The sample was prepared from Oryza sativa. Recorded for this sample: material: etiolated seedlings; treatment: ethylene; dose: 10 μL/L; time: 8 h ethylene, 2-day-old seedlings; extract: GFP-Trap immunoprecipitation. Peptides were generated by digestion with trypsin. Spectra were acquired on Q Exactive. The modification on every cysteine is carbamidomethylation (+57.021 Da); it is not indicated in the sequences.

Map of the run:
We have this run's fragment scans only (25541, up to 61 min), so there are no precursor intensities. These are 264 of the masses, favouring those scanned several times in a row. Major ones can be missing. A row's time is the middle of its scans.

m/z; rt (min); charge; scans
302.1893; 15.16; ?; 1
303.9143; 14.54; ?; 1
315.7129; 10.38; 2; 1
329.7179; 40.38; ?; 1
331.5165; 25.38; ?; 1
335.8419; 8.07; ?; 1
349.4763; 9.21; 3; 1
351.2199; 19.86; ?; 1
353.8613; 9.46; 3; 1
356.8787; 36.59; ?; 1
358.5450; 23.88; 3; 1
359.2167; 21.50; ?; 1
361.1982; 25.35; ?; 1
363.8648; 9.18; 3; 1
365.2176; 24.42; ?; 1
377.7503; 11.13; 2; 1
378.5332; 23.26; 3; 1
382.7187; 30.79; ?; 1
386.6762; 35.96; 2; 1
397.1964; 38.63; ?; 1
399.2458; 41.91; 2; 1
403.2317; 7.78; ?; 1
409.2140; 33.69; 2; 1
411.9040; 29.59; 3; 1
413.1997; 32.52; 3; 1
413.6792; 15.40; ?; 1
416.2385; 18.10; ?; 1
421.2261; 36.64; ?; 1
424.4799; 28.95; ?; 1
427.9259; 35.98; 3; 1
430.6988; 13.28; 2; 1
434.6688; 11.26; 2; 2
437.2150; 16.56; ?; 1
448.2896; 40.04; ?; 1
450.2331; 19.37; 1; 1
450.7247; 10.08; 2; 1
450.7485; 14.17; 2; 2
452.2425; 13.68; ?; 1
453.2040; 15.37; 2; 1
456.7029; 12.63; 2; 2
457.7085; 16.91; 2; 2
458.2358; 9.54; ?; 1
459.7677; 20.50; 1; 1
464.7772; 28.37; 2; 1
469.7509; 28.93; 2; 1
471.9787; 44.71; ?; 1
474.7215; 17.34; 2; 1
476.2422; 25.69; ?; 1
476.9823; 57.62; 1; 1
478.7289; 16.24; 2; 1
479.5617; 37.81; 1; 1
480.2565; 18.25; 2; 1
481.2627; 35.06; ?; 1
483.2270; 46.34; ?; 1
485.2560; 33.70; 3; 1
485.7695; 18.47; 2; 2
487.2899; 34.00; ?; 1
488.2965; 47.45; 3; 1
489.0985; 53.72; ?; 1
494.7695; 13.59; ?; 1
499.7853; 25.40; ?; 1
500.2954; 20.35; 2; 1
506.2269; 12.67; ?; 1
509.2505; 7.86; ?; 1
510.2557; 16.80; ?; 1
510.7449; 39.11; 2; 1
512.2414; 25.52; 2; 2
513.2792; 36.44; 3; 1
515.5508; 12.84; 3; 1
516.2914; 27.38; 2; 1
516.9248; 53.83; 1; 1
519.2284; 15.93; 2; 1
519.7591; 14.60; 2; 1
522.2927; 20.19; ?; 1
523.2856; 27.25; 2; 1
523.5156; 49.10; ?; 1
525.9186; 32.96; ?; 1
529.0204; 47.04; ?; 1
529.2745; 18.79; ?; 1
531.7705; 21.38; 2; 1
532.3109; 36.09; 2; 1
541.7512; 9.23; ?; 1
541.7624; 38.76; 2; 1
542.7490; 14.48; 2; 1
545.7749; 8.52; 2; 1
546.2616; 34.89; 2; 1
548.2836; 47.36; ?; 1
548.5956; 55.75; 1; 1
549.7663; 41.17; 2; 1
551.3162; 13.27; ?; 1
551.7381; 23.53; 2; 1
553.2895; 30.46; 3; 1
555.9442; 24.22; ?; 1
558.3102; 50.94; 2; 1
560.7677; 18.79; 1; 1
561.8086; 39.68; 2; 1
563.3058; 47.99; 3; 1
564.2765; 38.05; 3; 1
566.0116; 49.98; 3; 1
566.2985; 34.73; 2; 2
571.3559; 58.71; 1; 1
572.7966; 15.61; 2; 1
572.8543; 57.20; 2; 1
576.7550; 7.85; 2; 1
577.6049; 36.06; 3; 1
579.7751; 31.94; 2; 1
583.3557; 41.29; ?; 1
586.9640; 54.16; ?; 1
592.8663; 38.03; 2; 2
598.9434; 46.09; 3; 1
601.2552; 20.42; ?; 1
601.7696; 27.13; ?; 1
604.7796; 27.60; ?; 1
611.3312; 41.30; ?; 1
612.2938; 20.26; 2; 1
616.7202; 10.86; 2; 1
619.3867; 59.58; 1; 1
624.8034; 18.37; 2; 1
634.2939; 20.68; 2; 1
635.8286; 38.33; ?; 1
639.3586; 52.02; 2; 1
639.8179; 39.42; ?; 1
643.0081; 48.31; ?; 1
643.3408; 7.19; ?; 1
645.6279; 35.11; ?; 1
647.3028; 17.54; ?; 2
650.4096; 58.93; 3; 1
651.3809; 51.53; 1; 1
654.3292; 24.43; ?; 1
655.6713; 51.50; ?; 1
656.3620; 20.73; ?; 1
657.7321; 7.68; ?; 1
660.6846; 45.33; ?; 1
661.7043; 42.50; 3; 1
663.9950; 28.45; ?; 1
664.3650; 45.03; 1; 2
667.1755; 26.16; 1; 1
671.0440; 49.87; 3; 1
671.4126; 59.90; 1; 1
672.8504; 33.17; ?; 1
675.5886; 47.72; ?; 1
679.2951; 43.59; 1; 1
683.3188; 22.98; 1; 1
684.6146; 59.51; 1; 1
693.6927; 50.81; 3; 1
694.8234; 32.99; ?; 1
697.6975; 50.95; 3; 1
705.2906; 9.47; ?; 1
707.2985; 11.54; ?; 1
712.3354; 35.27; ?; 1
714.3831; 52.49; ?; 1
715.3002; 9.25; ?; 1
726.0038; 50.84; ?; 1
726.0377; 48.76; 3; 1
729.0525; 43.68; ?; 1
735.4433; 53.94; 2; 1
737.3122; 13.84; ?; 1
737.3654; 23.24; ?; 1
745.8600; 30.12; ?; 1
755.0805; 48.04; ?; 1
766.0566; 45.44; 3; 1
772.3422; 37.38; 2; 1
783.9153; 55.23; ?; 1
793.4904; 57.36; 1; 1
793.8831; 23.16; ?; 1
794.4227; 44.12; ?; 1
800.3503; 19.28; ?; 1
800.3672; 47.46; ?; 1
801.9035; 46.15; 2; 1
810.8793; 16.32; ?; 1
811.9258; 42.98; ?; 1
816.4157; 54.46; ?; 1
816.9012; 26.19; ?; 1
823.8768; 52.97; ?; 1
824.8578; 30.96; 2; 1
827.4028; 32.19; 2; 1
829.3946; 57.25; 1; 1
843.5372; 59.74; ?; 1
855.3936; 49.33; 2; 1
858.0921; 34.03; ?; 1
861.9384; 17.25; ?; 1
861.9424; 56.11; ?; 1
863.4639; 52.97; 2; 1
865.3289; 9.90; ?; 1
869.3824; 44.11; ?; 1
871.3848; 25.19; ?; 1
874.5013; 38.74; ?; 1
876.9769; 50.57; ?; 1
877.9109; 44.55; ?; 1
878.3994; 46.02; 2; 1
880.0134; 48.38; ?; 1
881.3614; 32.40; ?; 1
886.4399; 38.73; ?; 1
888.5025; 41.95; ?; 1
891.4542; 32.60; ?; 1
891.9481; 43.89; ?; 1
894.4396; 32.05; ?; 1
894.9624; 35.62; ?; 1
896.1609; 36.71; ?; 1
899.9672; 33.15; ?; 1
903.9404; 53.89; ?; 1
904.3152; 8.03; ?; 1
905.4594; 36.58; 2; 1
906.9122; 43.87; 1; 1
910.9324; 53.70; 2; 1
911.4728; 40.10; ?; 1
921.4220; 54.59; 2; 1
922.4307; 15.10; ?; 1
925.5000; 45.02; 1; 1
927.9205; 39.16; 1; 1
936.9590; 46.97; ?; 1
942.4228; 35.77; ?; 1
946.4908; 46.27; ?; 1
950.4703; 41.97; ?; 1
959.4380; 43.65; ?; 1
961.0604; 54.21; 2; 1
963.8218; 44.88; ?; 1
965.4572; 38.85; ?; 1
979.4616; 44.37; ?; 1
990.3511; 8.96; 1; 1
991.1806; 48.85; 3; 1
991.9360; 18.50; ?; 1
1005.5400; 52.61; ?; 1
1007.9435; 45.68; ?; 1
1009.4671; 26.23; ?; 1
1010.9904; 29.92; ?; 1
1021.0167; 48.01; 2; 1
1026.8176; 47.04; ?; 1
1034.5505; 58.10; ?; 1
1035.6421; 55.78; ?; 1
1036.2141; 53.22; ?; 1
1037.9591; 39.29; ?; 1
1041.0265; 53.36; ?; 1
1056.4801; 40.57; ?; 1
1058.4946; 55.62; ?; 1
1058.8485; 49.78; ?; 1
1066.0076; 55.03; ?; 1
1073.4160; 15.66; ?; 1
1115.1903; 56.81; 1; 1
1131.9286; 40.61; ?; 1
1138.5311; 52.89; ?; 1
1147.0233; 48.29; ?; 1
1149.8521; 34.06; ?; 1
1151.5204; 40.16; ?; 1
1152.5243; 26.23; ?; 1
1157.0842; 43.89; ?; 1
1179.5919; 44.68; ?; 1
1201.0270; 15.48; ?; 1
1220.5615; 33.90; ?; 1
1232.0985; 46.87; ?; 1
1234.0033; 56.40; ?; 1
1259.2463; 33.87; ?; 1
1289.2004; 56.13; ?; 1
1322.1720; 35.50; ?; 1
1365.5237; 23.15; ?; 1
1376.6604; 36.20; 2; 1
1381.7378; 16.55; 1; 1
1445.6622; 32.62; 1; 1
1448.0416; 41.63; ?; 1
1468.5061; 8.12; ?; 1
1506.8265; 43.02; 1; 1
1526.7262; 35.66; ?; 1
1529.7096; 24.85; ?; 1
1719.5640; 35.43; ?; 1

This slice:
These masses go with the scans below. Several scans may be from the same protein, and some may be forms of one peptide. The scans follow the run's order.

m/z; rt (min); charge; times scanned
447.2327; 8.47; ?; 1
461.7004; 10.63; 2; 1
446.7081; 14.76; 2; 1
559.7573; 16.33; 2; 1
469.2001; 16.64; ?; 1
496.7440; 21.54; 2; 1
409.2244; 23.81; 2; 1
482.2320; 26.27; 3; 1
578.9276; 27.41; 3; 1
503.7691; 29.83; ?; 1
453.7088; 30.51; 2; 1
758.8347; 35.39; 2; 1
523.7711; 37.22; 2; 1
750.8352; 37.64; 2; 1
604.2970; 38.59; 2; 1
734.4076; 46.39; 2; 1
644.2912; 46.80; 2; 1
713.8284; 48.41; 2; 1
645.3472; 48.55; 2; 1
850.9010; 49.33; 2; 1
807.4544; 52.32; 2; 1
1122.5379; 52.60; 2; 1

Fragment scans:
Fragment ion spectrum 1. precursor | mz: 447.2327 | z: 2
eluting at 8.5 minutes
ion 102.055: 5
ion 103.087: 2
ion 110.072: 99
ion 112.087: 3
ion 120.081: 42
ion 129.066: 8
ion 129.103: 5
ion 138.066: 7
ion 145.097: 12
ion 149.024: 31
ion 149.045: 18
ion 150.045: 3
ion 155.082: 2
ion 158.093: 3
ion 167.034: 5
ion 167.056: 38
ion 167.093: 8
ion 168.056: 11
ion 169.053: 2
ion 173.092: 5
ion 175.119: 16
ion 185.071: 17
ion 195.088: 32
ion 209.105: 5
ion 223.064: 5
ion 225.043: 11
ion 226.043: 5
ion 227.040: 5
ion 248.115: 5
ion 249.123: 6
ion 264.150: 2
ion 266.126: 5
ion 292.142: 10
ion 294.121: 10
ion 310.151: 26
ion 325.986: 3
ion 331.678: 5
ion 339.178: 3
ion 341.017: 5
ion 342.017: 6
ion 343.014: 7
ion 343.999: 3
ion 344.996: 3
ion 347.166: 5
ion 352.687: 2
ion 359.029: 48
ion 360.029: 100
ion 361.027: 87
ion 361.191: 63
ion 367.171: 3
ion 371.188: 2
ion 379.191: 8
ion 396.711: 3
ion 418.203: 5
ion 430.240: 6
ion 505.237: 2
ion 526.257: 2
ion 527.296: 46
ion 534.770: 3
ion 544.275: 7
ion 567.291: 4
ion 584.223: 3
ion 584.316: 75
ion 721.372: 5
Annotation: y1 at 175.119 | y4 at 430.240 | y5 at 527.296 | y5(2+) at 264.150 | y6 at 584.316 | y7 at 721.372 | y7(2+) at 361.191 | y8(2+) at 396.711 | b2 at 173.092 | b3 at 310.151 | b4 at 367.171 | y1-17 at 158.093 | y6-17 at 567.291 | b2-18 at 155.082 | b3-18 at 292.142 | a2 at 145.097 | a4 at 339.178 | AHG internal at 266.126 | imm. H at 110.072 | imm. R-17 at 112.087
Putative peptide: TAHGPPTGR
Certainty: 99%
Could also be: none

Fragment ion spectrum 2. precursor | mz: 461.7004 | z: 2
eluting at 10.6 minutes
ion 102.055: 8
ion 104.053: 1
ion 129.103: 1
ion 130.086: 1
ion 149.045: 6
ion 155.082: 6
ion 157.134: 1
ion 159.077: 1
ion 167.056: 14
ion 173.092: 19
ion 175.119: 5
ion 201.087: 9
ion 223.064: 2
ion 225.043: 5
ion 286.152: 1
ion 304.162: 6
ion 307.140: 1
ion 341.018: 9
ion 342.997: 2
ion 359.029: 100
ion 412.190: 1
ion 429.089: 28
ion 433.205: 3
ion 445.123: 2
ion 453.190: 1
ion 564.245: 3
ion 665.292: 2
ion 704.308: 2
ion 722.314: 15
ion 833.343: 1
Annotation: y1 at 175.119 | y2 at 304.162 | y3 at 433.205 | y4 at 564.245 | y5 at 665.292 | y6 at 722.314 | b2 at 201.087 | y2-18 at 286.152 | y6-18 at 704.308 | y7-18 at 833.343 | a2 at 173.092 | precursor-17(2+) at 453.190 | imm. E at 102.055 | imm. M at 104.053
Putative peptide: AEGTMEER
Certainty: 99%
Could also be: none

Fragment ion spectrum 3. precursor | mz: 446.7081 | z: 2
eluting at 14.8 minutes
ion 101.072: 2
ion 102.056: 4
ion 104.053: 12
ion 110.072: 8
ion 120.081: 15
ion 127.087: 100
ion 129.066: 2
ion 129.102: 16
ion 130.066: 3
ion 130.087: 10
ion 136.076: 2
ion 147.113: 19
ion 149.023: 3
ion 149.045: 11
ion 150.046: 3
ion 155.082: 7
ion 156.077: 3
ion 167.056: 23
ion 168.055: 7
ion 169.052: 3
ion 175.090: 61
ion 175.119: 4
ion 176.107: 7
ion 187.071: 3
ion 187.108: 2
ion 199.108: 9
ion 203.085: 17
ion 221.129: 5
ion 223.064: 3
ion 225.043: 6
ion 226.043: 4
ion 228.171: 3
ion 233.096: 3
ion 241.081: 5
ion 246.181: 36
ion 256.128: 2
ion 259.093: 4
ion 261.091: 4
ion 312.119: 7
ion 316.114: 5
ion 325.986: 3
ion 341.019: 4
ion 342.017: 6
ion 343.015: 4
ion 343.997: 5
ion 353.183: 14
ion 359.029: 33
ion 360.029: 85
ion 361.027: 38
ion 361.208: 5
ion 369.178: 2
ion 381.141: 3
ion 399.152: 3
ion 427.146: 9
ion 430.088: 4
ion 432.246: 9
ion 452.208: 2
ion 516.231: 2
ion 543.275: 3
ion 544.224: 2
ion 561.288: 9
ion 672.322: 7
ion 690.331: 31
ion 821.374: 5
Annotation: y1 at 147.113 | y2 at 246.181 | y3 at 361.208 | y4 at 432.246 | y5 at 561.288 | y6 at 690.331 | y7 at 821.374 | b2 at 203.085 | y1-18 at 129.102 | y1-17 at 130.087 | y2-18 at 228.171 | y5-18 at 543.275 | y6-18 at 672.322 | a2 at 175.090 | EAD internal at 316.114 | imm. E at 102.056 | imm. M at 104.053
Putative peptide: AMEEADVK
Certainty: 99%
Could also be: none

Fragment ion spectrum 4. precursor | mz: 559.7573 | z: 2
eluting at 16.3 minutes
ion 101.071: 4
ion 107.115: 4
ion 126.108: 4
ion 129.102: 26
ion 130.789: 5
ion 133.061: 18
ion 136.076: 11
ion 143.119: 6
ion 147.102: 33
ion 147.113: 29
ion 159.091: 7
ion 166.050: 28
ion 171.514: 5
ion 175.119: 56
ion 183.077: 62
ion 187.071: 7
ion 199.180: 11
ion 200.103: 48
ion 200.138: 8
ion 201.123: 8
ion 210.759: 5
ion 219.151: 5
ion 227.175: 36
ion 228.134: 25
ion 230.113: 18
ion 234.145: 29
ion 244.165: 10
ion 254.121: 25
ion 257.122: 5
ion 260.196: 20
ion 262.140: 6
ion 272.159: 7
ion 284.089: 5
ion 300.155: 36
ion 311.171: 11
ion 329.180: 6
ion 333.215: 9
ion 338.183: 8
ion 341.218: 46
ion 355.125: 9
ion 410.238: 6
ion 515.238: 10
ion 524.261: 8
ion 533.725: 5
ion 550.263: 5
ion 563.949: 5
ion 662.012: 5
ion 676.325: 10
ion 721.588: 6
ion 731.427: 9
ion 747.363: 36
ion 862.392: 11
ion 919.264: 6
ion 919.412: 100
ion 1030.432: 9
Annotation: y1 at 175.119 | y6 at 676.325 | y7 at 747.363 | y8 at 862.392 | y9 at 919.412 | b2 at 200.103 | b3 at 257.122 | y10-18(2+) at 515.238 | b2-17 at 183.077 | b4-17 at 355.125 | SAL internal at 272.159 | ALD internal at 300.155 | imm. Q at 101.071
Putative peptide: AQGDADSALDR
Certainty: 99%
Could also be: none

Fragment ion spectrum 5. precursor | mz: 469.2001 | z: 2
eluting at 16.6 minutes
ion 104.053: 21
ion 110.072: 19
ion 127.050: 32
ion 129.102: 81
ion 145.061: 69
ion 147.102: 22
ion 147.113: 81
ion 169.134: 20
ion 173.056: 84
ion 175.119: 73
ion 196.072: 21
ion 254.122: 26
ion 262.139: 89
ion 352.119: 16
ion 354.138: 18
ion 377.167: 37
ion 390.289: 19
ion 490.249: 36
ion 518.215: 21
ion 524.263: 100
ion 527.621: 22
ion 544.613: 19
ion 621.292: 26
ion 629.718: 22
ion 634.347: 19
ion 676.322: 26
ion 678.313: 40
Annotation: y1 at 147.113 | y2 at 262.139 | y3 at 377.167 | y4 at 490.249 | y5 at 621.292 | y6 at 678.313 | b2 at 173.056 | y1-18 at 129.102 | a2 at 145.061 | imm. M at 104.053
Putative peptide: DGSGMIDDK
Certainty: 99%
Could also be: none

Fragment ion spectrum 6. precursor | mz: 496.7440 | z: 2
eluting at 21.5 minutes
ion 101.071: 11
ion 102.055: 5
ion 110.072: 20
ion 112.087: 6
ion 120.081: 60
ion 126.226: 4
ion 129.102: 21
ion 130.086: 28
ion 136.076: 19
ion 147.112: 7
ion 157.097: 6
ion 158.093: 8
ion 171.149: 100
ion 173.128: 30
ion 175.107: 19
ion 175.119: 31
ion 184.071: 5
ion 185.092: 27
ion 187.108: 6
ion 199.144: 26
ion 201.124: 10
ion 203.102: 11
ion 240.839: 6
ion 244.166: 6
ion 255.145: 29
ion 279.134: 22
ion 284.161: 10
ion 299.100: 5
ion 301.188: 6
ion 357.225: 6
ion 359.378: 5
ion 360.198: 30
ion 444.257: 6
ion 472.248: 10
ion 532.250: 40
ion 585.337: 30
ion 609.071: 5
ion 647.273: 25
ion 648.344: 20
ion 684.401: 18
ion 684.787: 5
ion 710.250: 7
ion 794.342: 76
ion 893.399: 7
Annotation: y1 at 175.119 | y3 at 360.198 | y5 at 532.250 | y6 at 647.273 | y7 at 794.342 | b2 at 199.144 | y1-17 at 158.093 | a2 at 171.149 | imm. Q at 101.071 | imm. R-17 at 112.087 | imm. F at 120.081
Putative peptide: VVFDGDGQR
Certainty: 99%
Could also be: none

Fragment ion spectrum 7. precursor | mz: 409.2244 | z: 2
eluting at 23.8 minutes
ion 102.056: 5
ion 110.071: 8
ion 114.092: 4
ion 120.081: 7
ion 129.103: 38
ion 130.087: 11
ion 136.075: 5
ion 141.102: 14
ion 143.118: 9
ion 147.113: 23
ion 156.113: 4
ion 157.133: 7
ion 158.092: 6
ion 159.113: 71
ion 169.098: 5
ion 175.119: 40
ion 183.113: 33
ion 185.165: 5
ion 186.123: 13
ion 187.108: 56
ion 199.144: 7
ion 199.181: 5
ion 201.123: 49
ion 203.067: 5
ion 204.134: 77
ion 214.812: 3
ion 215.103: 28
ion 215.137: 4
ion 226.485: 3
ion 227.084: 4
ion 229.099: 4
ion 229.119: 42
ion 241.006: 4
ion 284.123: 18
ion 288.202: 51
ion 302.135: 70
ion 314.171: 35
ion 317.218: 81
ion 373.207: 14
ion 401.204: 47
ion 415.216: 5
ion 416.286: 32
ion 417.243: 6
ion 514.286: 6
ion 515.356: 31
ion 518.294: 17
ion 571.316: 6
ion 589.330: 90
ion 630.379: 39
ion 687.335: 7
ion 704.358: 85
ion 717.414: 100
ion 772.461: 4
Annotation: y1 at 175.119 | y2 at 288.202 | y3 at 417.243 | y4 at 518.294 | y5 at 589.330 | y6 at 704.358 | b2 at 229.119 | b4 at 401.204 | y1-17 at 158.092 | y5-18 at 571.316 | y6-17 at 687.335 | a2 at 201.123 | a4 at 373.207 | ATE-18 internal at 284.123 | ATE internal at 302.135 | ATEL internal at 415.216 | imm. E at 102.056
Putative peptide: IDATELR
Certainty: 99%
Could also be: none

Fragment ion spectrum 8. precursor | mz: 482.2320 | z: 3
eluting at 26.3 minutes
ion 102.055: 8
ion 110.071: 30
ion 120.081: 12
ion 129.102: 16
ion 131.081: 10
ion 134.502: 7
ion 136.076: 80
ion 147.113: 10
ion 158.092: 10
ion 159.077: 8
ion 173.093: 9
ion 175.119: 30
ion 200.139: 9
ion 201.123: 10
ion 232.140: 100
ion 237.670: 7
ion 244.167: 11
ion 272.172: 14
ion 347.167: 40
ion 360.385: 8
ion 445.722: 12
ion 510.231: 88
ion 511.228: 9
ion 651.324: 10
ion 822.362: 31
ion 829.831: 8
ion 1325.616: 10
Annotation: y1 at 175.119 | y2 at 232.140 | y3 at 347.167 | y4 at 510.231 | y1-17 at 158.092 | imm. E at 102.055 | imm. H at 110.071 | imm. Y at 136.076
Putative peptide: IGHVDENGLYDGR
Certainty: 90%
Could also be: none

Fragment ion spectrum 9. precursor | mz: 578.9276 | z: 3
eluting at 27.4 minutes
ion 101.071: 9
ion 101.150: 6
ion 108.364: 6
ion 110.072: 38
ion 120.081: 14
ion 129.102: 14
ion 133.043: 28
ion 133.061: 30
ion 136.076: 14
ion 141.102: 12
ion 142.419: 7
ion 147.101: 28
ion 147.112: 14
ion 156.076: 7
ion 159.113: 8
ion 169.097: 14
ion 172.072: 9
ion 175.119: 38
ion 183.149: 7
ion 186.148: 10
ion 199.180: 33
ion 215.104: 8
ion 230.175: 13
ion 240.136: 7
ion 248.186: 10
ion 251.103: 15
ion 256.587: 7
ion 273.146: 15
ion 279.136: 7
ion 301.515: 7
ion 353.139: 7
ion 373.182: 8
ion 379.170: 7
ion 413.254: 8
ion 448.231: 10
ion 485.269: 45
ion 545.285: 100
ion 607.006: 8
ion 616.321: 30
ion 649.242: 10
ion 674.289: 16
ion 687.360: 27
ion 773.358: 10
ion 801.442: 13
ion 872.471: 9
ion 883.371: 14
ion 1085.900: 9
Annotation: y1 at 175.119 | y3 at 448.231 | y4 at 545.285 | y4(2+) at 273.146 | y5 at 616.321 | y6 at 687.360 | b7 at 674.289 | b8 at 773.358 | AAP internal at 240.136 | imm. H at 110.072 | imm. C(cam) at 133.043 | imm. Y at 136.076
Putative peptide: ASHSYGAVDCAAPLCR
Certainty: 90%
Could also be: none

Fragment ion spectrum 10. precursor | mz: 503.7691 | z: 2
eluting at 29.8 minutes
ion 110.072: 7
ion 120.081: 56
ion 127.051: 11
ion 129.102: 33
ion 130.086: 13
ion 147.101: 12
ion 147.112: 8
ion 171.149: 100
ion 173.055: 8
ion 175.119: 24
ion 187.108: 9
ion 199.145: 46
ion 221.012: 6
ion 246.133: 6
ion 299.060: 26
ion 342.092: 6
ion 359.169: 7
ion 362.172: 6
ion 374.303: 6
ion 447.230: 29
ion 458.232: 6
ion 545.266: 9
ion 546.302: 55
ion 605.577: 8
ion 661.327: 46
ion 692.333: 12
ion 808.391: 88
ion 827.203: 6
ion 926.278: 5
Annotation: y1 at 175.119 | y4 at 447.230 | y5 at 546.302 | y6 at 661.327 | y7 at 808.391 | b2 at 199.145 | y3-17 at 359.169 | a2 at 171.149 | VFD internal at 362.172 | imm. F at 120.081
Putative peptide: VVFDVANSR
Certainty: 99%
Could also be: none

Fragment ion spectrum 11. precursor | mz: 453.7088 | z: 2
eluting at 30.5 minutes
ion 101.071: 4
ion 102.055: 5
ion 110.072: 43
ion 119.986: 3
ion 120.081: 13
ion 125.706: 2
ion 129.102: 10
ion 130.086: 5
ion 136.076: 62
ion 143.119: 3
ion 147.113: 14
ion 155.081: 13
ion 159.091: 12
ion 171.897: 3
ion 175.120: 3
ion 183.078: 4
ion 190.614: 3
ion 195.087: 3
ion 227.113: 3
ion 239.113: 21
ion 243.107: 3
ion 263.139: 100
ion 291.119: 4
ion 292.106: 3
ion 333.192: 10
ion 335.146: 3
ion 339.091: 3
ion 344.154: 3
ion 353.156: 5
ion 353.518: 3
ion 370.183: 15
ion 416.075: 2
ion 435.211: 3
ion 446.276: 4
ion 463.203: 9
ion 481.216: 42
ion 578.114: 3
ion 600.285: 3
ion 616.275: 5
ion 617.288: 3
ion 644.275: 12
Annotation: y2 at 263.139 | b2 at 239.113 | b3 at 353.156 | b4 at 481.216 | b5 at 644.275 | b3-18 at 335.146 | b4-18 at 463.203 | NQ internal at 243.107 | TNQ internal at 344.154 | imm. Q at 101.071 | imm. H at 110.072 | imm. F at 120.081 | imm. Y at 136.076
Putative peptide: HTNQYPF
Certainty: 75%
Could also be: another sequence or form - 25%

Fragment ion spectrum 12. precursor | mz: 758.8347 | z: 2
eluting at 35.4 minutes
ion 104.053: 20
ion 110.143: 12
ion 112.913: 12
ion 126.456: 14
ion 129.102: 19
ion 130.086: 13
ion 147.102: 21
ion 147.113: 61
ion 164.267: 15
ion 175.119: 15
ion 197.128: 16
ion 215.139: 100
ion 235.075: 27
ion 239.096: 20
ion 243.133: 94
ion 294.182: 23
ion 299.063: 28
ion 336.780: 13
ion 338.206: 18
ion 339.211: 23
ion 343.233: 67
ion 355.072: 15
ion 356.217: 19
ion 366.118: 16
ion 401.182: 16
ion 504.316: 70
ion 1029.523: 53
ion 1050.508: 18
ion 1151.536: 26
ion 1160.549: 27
Annotation: y1 at 147.113 | y2 at 294.182 | y4 at 504.316 | y9 at 1050.508 | y10 at 1151.536 | b2 at 235.075 | b3 at 366.118 | y1-18 at 129.102 | y1-17 at 130.086 | imm. M at 104.053
Putative peptide: M(+15.99)SMTSCGNQPLFK
Certainty: 90%
Could also be: MSM(+15.99)TSCGNQPLFK - 10%

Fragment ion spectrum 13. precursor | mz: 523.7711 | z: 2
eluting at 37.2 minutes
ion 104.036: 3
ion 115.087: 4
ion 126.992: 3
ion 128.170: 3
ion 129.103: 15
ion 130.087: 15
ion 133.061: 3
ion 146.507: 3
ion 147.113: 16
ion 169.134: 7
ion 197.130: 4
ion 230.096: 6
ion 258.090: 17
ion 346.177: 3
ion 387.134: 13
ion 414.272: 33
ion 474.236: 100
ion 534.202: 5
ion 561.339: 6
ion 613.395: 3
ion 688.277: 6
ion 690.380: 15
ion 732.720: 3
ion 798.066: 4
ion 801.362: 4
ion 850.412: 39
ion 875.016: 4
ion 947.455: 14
Annotation: y1 at 147.113 | y4 at 414.272 | y5 at 561.339 | y6 at 690.380 | y7 at 850.412 | y8(2+) at 474.236 | b2 at 197.130 | y1-18 at 129.103 | y1-17 at 130.087 | a2 at 169.134 | PC-28 internal at 230.096 | PC internal at 258.090 | PCE internal at 387.134 | PCEF internal at 534.202 | PCEFPG internal at 688.277
Putative peptide: VPCEFPGLK
Certainty: 98%
Could also be: none

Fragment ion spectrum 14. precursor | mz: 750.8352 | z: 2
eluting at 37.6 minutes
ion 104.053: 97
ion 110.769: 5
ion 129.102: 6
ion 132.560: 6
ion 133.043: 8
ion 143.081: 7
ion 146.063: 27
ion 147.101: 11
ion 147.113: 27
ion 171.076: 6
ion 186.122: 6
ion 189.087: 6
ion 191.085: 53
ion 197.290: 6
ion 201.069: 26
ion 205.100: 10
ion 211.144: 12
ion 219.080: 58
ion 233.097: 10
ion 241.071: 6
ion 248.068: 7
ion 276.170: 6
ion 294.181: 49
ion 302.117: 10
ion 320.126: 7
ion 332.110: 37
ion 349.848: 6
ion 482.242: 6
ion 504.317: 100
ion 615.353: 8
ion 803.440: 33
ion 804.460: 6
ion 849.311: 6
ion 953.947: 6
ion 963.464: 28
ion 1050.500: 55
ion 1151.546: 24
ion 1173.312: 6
Compared with scan 12, the neutral mass is about 16.00 Da lighter. Shared peaks include scan 12's y1, y2, y4, y9 and y10. Shifted by that mass: scan 12's b2 to 219.080.
Annotation: y1 at 147.113 | y2 at 294.181 | y4 at 504.317 | y7 at 803.440 | y8 at 963.464 | y8(2+) at 482.242 | y9 at 1050.500 | y10 at 1151.546 | b2 at 219.080 | y1-18 at 129.102 | y2-18 at 276.170 | y5-17 at 615.353 | b2-18 at 201.069 | b3-18 at 332.110 | a2 at 191.085 | TS-18 internal at 171.076 | TS internal at 189.087 | MT-28 internal at 205.100 | PL internal at 211.144 | MT internal at 233.097 | SC internal at 248.068 | SMT-18 internal at 302.117 | SMT internal at 320.126 | imm. M at 104.053 | imm. C(cam) at 133.043
Putative peptide: MSMTSCGNQPLFK
Certainty: 99%
Could also be: none

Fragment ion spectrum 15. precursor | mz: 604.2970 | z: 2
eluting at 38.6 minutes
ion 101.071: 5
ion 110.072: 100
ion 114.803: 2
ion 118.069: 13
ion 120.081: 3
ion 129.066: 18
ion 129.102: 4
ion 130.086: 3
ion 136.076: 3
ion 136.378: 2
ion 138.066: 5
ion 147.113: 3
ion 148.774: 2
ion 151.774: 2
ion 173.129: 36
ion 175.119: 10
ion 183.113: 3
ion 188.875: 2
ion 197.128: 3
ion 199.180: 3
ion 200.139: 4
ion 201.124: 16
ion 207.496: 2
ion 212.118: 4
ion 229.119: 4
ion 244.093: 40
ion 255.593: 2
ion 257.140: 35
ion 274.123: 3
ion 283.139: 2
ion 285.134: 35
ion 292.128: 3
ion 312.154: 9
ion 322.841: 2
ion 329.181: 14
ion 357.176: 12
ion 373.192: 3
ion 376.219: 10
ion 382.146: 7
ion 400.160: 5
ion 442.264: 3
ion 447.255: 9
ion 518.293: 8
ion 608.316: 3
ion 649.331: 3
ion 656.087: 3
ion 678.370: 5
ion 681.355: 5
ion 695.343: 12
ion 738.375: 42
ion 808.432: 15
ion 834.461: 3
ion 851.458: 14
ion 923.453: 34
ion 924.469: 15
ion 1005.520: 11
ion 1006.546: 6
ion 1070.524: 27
Annotation: y1 at 175.119 | y6 at 608.316 | y7 at 695.343 | y8 at 808.432 | y9 at 923.453 | y10 at 1070.524 | b2 at 285.134 | b3 at 400.160 | b3-18 at 382.146 | a2 at 257.140 | LS-28 internal at 173.129 | LS-18 internal at 183.113 | LS internal at 201.124 | DL internal at 229.119 | imm. H at 110.072 | imm. F at 120.081
Putative peptide: HFDLSGTAFGR
Certainty: 99%
Could also be: none

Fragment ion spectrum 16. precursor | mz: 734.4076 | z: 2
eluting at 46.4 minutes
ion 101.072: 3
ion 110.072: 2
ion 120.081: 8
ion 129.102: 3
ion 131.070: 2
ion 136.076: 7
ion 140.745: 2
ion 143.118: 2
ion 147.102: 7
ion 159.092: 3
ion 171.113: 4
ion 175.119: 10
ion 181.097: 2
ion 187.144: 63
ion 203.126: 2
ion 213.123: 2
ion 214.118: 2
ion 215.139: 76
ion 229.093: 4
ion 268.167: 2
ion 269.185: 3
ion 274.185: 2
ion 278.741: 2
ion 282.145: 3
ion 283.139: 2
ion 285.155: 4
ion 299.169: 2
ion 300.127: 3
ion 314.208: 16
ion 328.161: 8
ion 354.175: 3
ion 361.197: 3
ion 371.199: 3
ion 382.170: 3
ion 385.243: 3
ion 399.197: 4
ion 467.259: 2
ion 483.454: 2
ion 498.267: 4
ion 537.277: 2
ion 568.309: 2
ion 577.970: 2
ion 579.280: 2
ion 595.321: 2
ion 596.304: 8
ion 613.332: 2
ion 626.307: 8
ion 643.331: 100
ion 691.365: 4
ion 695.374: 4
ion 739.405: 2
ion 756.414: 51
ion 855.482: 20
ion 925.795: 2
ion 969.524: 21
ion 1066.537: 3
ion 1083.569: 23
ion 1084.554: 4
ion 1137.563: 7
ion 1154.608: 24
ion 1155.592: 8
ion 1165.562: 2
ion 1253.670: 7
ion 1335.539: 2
Annotation: y1 at 175.119 | y2 at 361.197 | y5 at 643.331 | y6 at 756.414 | y7 at 855.482 | y8 at 969.524 | y9 at 1083.569 | y10 at 1154.608 | y11 at 1253.670 | b2 at 215.139 | b3 at 314.208 | b4 at 385.243 | b6 at 613.332 | y5-17 at 626.307 | y9-17 at 1066.537 | b6-18 at 595.321 | b6-17 at 596.304 | b7-17 at 695.374 | a2 at 187.144 | VA-28 internal at 143.118 | VA internal at 171.113 | NV internal at 214.118 | NN internal at 229.093 | PAN internal at 283.139 | VAN internal at 285.155 | ANN internal at 300.127 | NNV internal at 328.161 | VANN internal at 399.197 | imm. W at 159.092
Putative peptide: TLVANNVIPANWR
Certainty: 99%
Could also be: none

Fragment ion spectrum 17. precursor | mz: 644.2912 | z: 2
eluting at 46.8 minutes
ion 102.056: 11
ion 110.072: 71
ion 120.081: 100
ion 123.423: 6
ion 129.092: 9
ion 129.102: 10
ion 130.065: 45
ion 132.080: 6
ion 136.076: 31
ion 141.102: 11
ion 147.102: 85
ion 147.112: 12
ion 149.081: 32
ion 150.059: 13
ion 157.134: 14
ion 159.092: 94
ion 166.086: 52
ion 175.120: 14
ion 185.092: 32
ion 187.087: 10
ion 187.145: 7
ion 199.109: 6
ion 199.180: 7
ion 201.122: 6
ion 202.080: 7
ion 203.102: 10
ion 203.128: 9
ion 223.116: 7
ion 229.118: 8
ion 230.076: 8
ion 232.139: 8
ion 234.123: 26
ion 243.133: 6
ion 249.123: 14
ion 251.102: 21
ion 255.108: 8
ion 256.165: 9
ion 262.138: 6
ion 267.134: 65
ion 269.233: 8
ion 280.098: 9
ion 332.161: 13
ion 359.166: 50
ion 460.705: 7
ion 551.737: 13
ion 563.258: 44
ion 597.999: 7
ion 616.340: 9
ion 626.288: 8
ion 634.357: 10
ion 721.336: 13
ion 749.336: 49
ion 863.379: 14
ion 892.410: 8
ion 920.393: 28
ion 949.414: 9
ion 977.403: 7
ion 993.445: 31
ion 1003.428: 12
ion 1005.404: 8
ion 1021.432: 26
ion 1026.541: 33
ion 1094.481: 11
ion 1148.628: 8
Annotation: y1 at 166.086 | y2 at 267.134 | b3 at 359.166 | b5 at 563.258 | b6 at 749.336 | b7 at 863.379 | b8 at 920.393 | b8(2+) at 460.705 | y2-18 at 249.123 | b9-18 at 1003.428 | a6 at 721.336 | a8 at 892.410 | TT-18 internal at 185.092 | TT internal at 203.102 | imm. F at 120.081 | imm. W at 159.092
Putative peptide: RSDFGWNGTTF
Certainty: 99%
Could also be: none

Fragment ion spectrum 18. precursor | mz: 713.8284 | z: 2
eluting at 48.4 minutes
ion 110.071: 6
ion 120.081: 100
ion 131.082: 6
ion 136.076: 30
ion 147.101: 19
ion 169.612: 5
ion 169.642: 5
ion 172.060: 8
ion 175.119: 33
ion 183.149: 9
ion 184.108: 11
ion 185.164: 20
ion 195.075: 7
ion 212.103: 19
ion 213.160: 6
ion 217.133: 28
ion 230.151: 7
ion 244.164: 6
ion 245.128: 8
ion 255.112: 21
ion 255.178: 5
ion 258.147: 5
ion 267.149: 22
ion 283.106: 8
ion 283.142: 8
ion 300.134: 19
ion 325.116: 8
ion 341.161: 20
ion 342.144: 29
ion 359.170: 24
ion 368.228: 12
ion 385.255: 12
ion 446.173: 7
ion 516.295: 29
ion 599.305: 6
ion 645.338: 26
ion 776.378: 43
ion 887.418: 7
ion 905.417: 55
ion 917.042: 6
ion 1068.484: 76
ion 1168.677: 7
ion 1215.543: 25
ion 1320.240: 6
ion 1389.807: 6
Annotation: y1 at 175.119 | y3 at 385.255 | y4 at 516.295 | y5 at 645.338 | y6 at 776.378 | y7 at 905.417 | y8 at 1068.484 | y9 at 1215.543 | b2 at 212.103 | b3 at 359.170 | y3-17 at 368.228 | b2-17 at 195.075 | b3-18 at 341.161 | b3-17 at 342.144 | a2 at 184.108 | PF-28 internal at 217.133 | PF internal at 245.128 | imm. F at 120.081 | imm. Y at 136.076
Putative peptide: NPFYEMEMPIR
Certainty: 99%
Could also be: none

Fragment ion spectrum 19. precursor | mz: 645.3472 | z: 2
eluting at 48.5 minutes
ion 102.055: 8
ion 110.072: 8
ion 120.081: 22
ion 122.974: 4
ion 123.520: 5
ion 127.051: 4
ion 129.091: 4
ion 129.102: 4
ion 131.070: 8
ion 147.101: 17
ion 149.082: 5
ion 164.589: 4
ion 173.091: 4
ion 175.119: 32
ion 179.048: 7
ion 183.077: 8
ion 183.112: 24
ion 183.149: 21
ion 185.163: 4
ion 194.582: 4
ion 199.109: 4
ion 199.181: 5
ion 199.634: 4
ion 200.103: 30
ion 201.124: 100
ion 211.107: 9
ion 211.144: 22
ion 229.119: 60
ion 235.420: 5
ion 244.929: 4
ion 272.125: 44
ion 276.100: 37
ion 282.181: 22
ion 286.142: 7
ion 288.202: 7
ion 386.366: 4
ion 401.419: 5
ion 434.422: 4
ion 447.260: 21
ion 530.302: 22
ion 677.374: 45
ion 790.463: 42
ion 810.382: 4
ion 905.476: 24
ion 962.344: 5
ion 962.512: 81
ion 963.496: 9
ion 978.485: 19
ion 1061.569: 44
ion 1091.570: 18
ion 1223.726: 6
Annotation: y1 at 175.119 | y2 at 288.202 | y4 at 530.302 | y5 at 677.374 | y6 at 790.463 | y7 at 905.476 | y8 at 962.512 | y9 at 1061.569 | b2 at 229.119 | b2-18 at 211.107 | a1 at 102.055 | a2 at 201.124 | VGD internal at 272.125 | GDL internal at 286.142 | imm. F at 120.081
Putative peptide: EVVGDLFNQLR
Certainty: 99%
Could also be: none

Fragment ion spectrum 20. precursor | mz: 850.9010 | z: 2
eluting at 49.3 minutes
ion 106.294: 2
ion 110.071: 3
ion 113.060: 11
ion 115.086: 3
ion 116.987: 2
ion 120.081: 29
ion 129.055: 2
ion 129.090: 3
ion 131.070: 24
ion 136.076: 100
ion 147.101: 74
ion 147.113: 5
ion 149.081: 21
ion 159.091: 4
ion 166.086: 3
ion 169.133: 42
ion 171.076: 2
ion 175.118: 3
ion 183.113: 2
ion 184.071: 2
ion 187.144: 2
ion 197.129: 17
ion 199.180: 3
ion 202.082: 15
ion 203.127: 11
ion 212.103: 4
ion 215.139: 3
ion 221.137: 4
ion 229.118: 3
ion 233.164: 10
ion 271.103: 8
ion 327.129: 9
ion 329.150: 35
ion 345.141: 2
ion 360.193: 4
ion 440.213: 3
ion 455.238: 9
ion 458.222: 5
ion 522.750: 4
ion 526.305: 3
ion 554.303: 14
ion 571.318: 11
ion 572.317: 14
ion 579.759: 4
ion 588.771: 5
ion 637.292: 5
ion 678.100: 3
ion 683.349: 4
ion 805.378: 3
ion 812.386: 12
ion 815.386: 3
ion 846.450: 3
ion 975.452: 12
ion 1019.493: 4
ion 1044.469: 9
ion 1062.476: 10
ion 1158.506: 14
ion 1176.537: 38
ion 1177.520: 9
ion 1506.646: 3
Annotation: y1 at 166.086 | y2 at 329.150 | b4 at 455.238 | b5 at 554.303 | b6 at 683.349 | b7 at 812.386 | b8 at 975.452 | b9 at 1062.476 | b10 at 1176.537 | b10(2+) at 588.771 | b11(2+) at 637.292 | b9-18 at 1044.469 | b9-18(2+) at 522.750 | b10-18 at 1158.506 | b10-18(2+) at 579.759 | PV-28 internal at 169.133 | SN-18 internal at 184.071 | PV internal at 197.129 | SN internal at 202.082 | NP internal at 212.103 | VE internal at 229.118 | PVY internal at 360.193 | imm. H at 110.071 | imm. F at 120.081 | imm. Y at 136.076
Putative peptide: IGFHVEEYSNPVYF
Certainty: 99%
Could also be: none

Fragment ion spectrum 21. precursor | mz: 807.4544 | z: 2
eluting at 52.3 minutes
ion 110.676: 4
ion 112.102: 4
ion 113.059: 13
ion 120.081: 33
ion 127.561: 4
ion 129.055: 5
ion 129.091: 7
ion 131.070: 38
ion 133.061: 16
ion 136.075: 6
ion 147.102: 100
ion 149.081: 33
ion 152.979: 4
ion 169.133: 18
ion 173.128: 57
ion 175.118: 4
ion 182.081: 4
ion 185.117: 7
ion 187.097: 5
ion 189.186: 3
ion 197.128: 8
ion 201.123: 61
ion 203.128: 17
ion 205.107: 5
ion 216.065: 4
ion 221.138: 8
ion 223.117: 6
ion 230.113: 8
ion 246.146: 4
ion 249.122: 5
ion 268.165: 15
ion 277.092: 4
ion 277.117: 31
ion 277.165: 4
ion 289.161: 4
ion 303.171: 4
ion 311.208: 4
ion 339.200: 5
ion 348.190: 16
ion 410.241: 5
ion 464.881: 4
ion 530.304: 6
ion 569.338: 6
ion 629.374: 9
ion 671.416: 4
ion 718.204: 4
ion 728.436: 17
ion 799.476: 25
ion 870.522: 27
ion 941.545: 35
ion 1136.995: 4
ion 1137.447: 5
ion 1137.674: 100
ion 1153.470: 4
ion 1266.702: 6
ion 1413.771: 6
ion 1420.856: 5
Annotation: y1 at 175.118 | y3 at 289.161 | y6 at 530.304 | y7 at 629.374 | y8 at 728.436 | y9 at 799.476 | y10 at 870.522 | y11 at 941.545 | y13 at 1137.674 | y13(2+) at 569.338 | y14 at 1266.702 | y15 at 1413.771 | b2 at 201.123 | b3 at 348.190 | a2 at 173.128 | PV-28 internal at 169.133 | PV internal at 197.128 | FE-28 internal at 249.122 | PVA internal at 268.165 | FE internal at 277.117 | PVAA internal at 339.200 | PVAAA internal at 410.241 | imm. F at 120.081
Putative peptide: TVFEPVAAAVVAAVGGR
Certainty: 99%
Could also be: none

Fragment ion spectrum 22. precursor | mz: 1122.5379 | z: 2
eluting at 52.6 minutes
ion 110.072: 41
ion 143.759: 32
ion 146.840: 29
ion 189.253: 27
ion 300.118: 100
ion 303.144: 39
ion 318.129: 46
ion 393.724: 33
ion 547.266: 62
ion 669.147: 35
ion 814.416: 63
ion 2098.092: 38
Annotation: y2 at 303.144 | y4 at 547.266 | y7 at 814.416 | b3 at 318.129 | b3-18 at 300.118 | imm. H at 110.072
Putative peptide: SETVIITDMNYYPVAPFHF
Certainty: 60%
Could also be: another sequence or form - 40%

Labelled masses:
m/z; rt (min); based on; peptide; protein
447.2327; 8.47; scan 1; TAHGPPTGR; EXPB4
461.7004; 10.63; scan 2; AEGTMEER; HMA domain-containing protein (Q5WMQ0)
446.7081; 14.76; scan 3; AMEEADVK; OSJNBb0070J16.13 protein (A0A0P0WCT0)
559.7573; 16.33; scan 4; AQGDADSALDR; RPS21
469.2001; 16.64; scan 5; DGSGMIDDK; CBP
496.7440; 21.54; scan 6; VVFDGDGQR; Nucleoid DNA-binding protein cnd41-like (Q0JLH9)
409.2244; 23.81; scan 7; IDATELR; CBP
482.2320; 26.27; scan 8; IGHVDENGLYDGR; RPS21
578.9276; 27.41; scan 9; ASHSYGAVDCAAPLCR; Nucleoid DNA-binding protein cnd41-like (Q0JLH9)
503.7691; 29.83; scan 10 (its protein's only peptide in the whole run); VVFDVANSR; AP25 (rests on one peptide)
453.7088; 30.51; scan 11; HTNQYPF (uncertain); EXPB4, if the peptide is right
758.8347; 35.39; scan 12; M(+15.99)SMTSCGNQPLFK (site uncertain); EXPB4
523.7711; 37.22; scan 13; VPCEFPGLK; EXPB4 (or a close relative)
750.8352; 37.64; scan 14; MSMTSCGNQPLFK; EXPB4
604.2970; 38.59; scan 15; HFDLSGTAFGR; EXPB4
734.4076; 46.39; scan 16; TLVANNVIPANWR; EXPB4
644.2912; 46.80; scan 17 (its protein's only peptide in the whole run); RSDFGWNGTTF; Macrophage migration inhibitory factor homolog (A0A8J8XLS8) (rests on one peptide)
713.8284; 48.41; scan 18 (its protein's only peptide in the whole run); NPFYEMEMPIR; Trafficking protein particle complex subunit (Q0D6Q2) (rests on one peptide)
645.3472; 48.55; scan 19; EVVGDLFNQLR; 5'-nucleotidase domain-containing protein 4 (B9EUP7)
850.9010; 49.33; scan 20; IGFHVEEYSNPVYF; EXPB4
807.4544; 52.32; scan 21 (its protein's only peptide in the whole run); TVFEPVAAAVVAAVGGR; Peptidase A1 domain-containing protein (B9FDE4) (rests on one peptide)
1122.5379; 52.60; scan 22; SETVIITDMNYYPVAPFHF (uncertain); EXPB4, if the peptide is right

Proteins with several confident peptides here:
- Scans 1, 12, 13, 14, 15, 16 and 20: 6 peptides of Expansin-B4 (EXPB4, Q94LR4). These scans cover residues 89-101, 141-151, 174-196, 219-227 and 262-274 of its 286 residues. 1 of the peptides could also come from a close relative. Scans 11 and 22 may belong here too.
- Scans 4 and 8: 2 peptides of Small ribosomal subunit protein eS21 (RPS21, P35687). These scans cover residues 36-48 and 60-70 of its 82 residues.
- Scans 5 and 7: 2 peptides of Calcium-binding protein CBP (CBP, Q2QY10). These scans cover residues 136-144 and 207-213 of its 292 residues.
- Scans 6 and 9: 2 peptides of Nucleoid DNA-binding protein cnd41-like (Os01g0598600, Q0JLH9). These scans cover residues 193-208 and 484-492 of its 500 residues.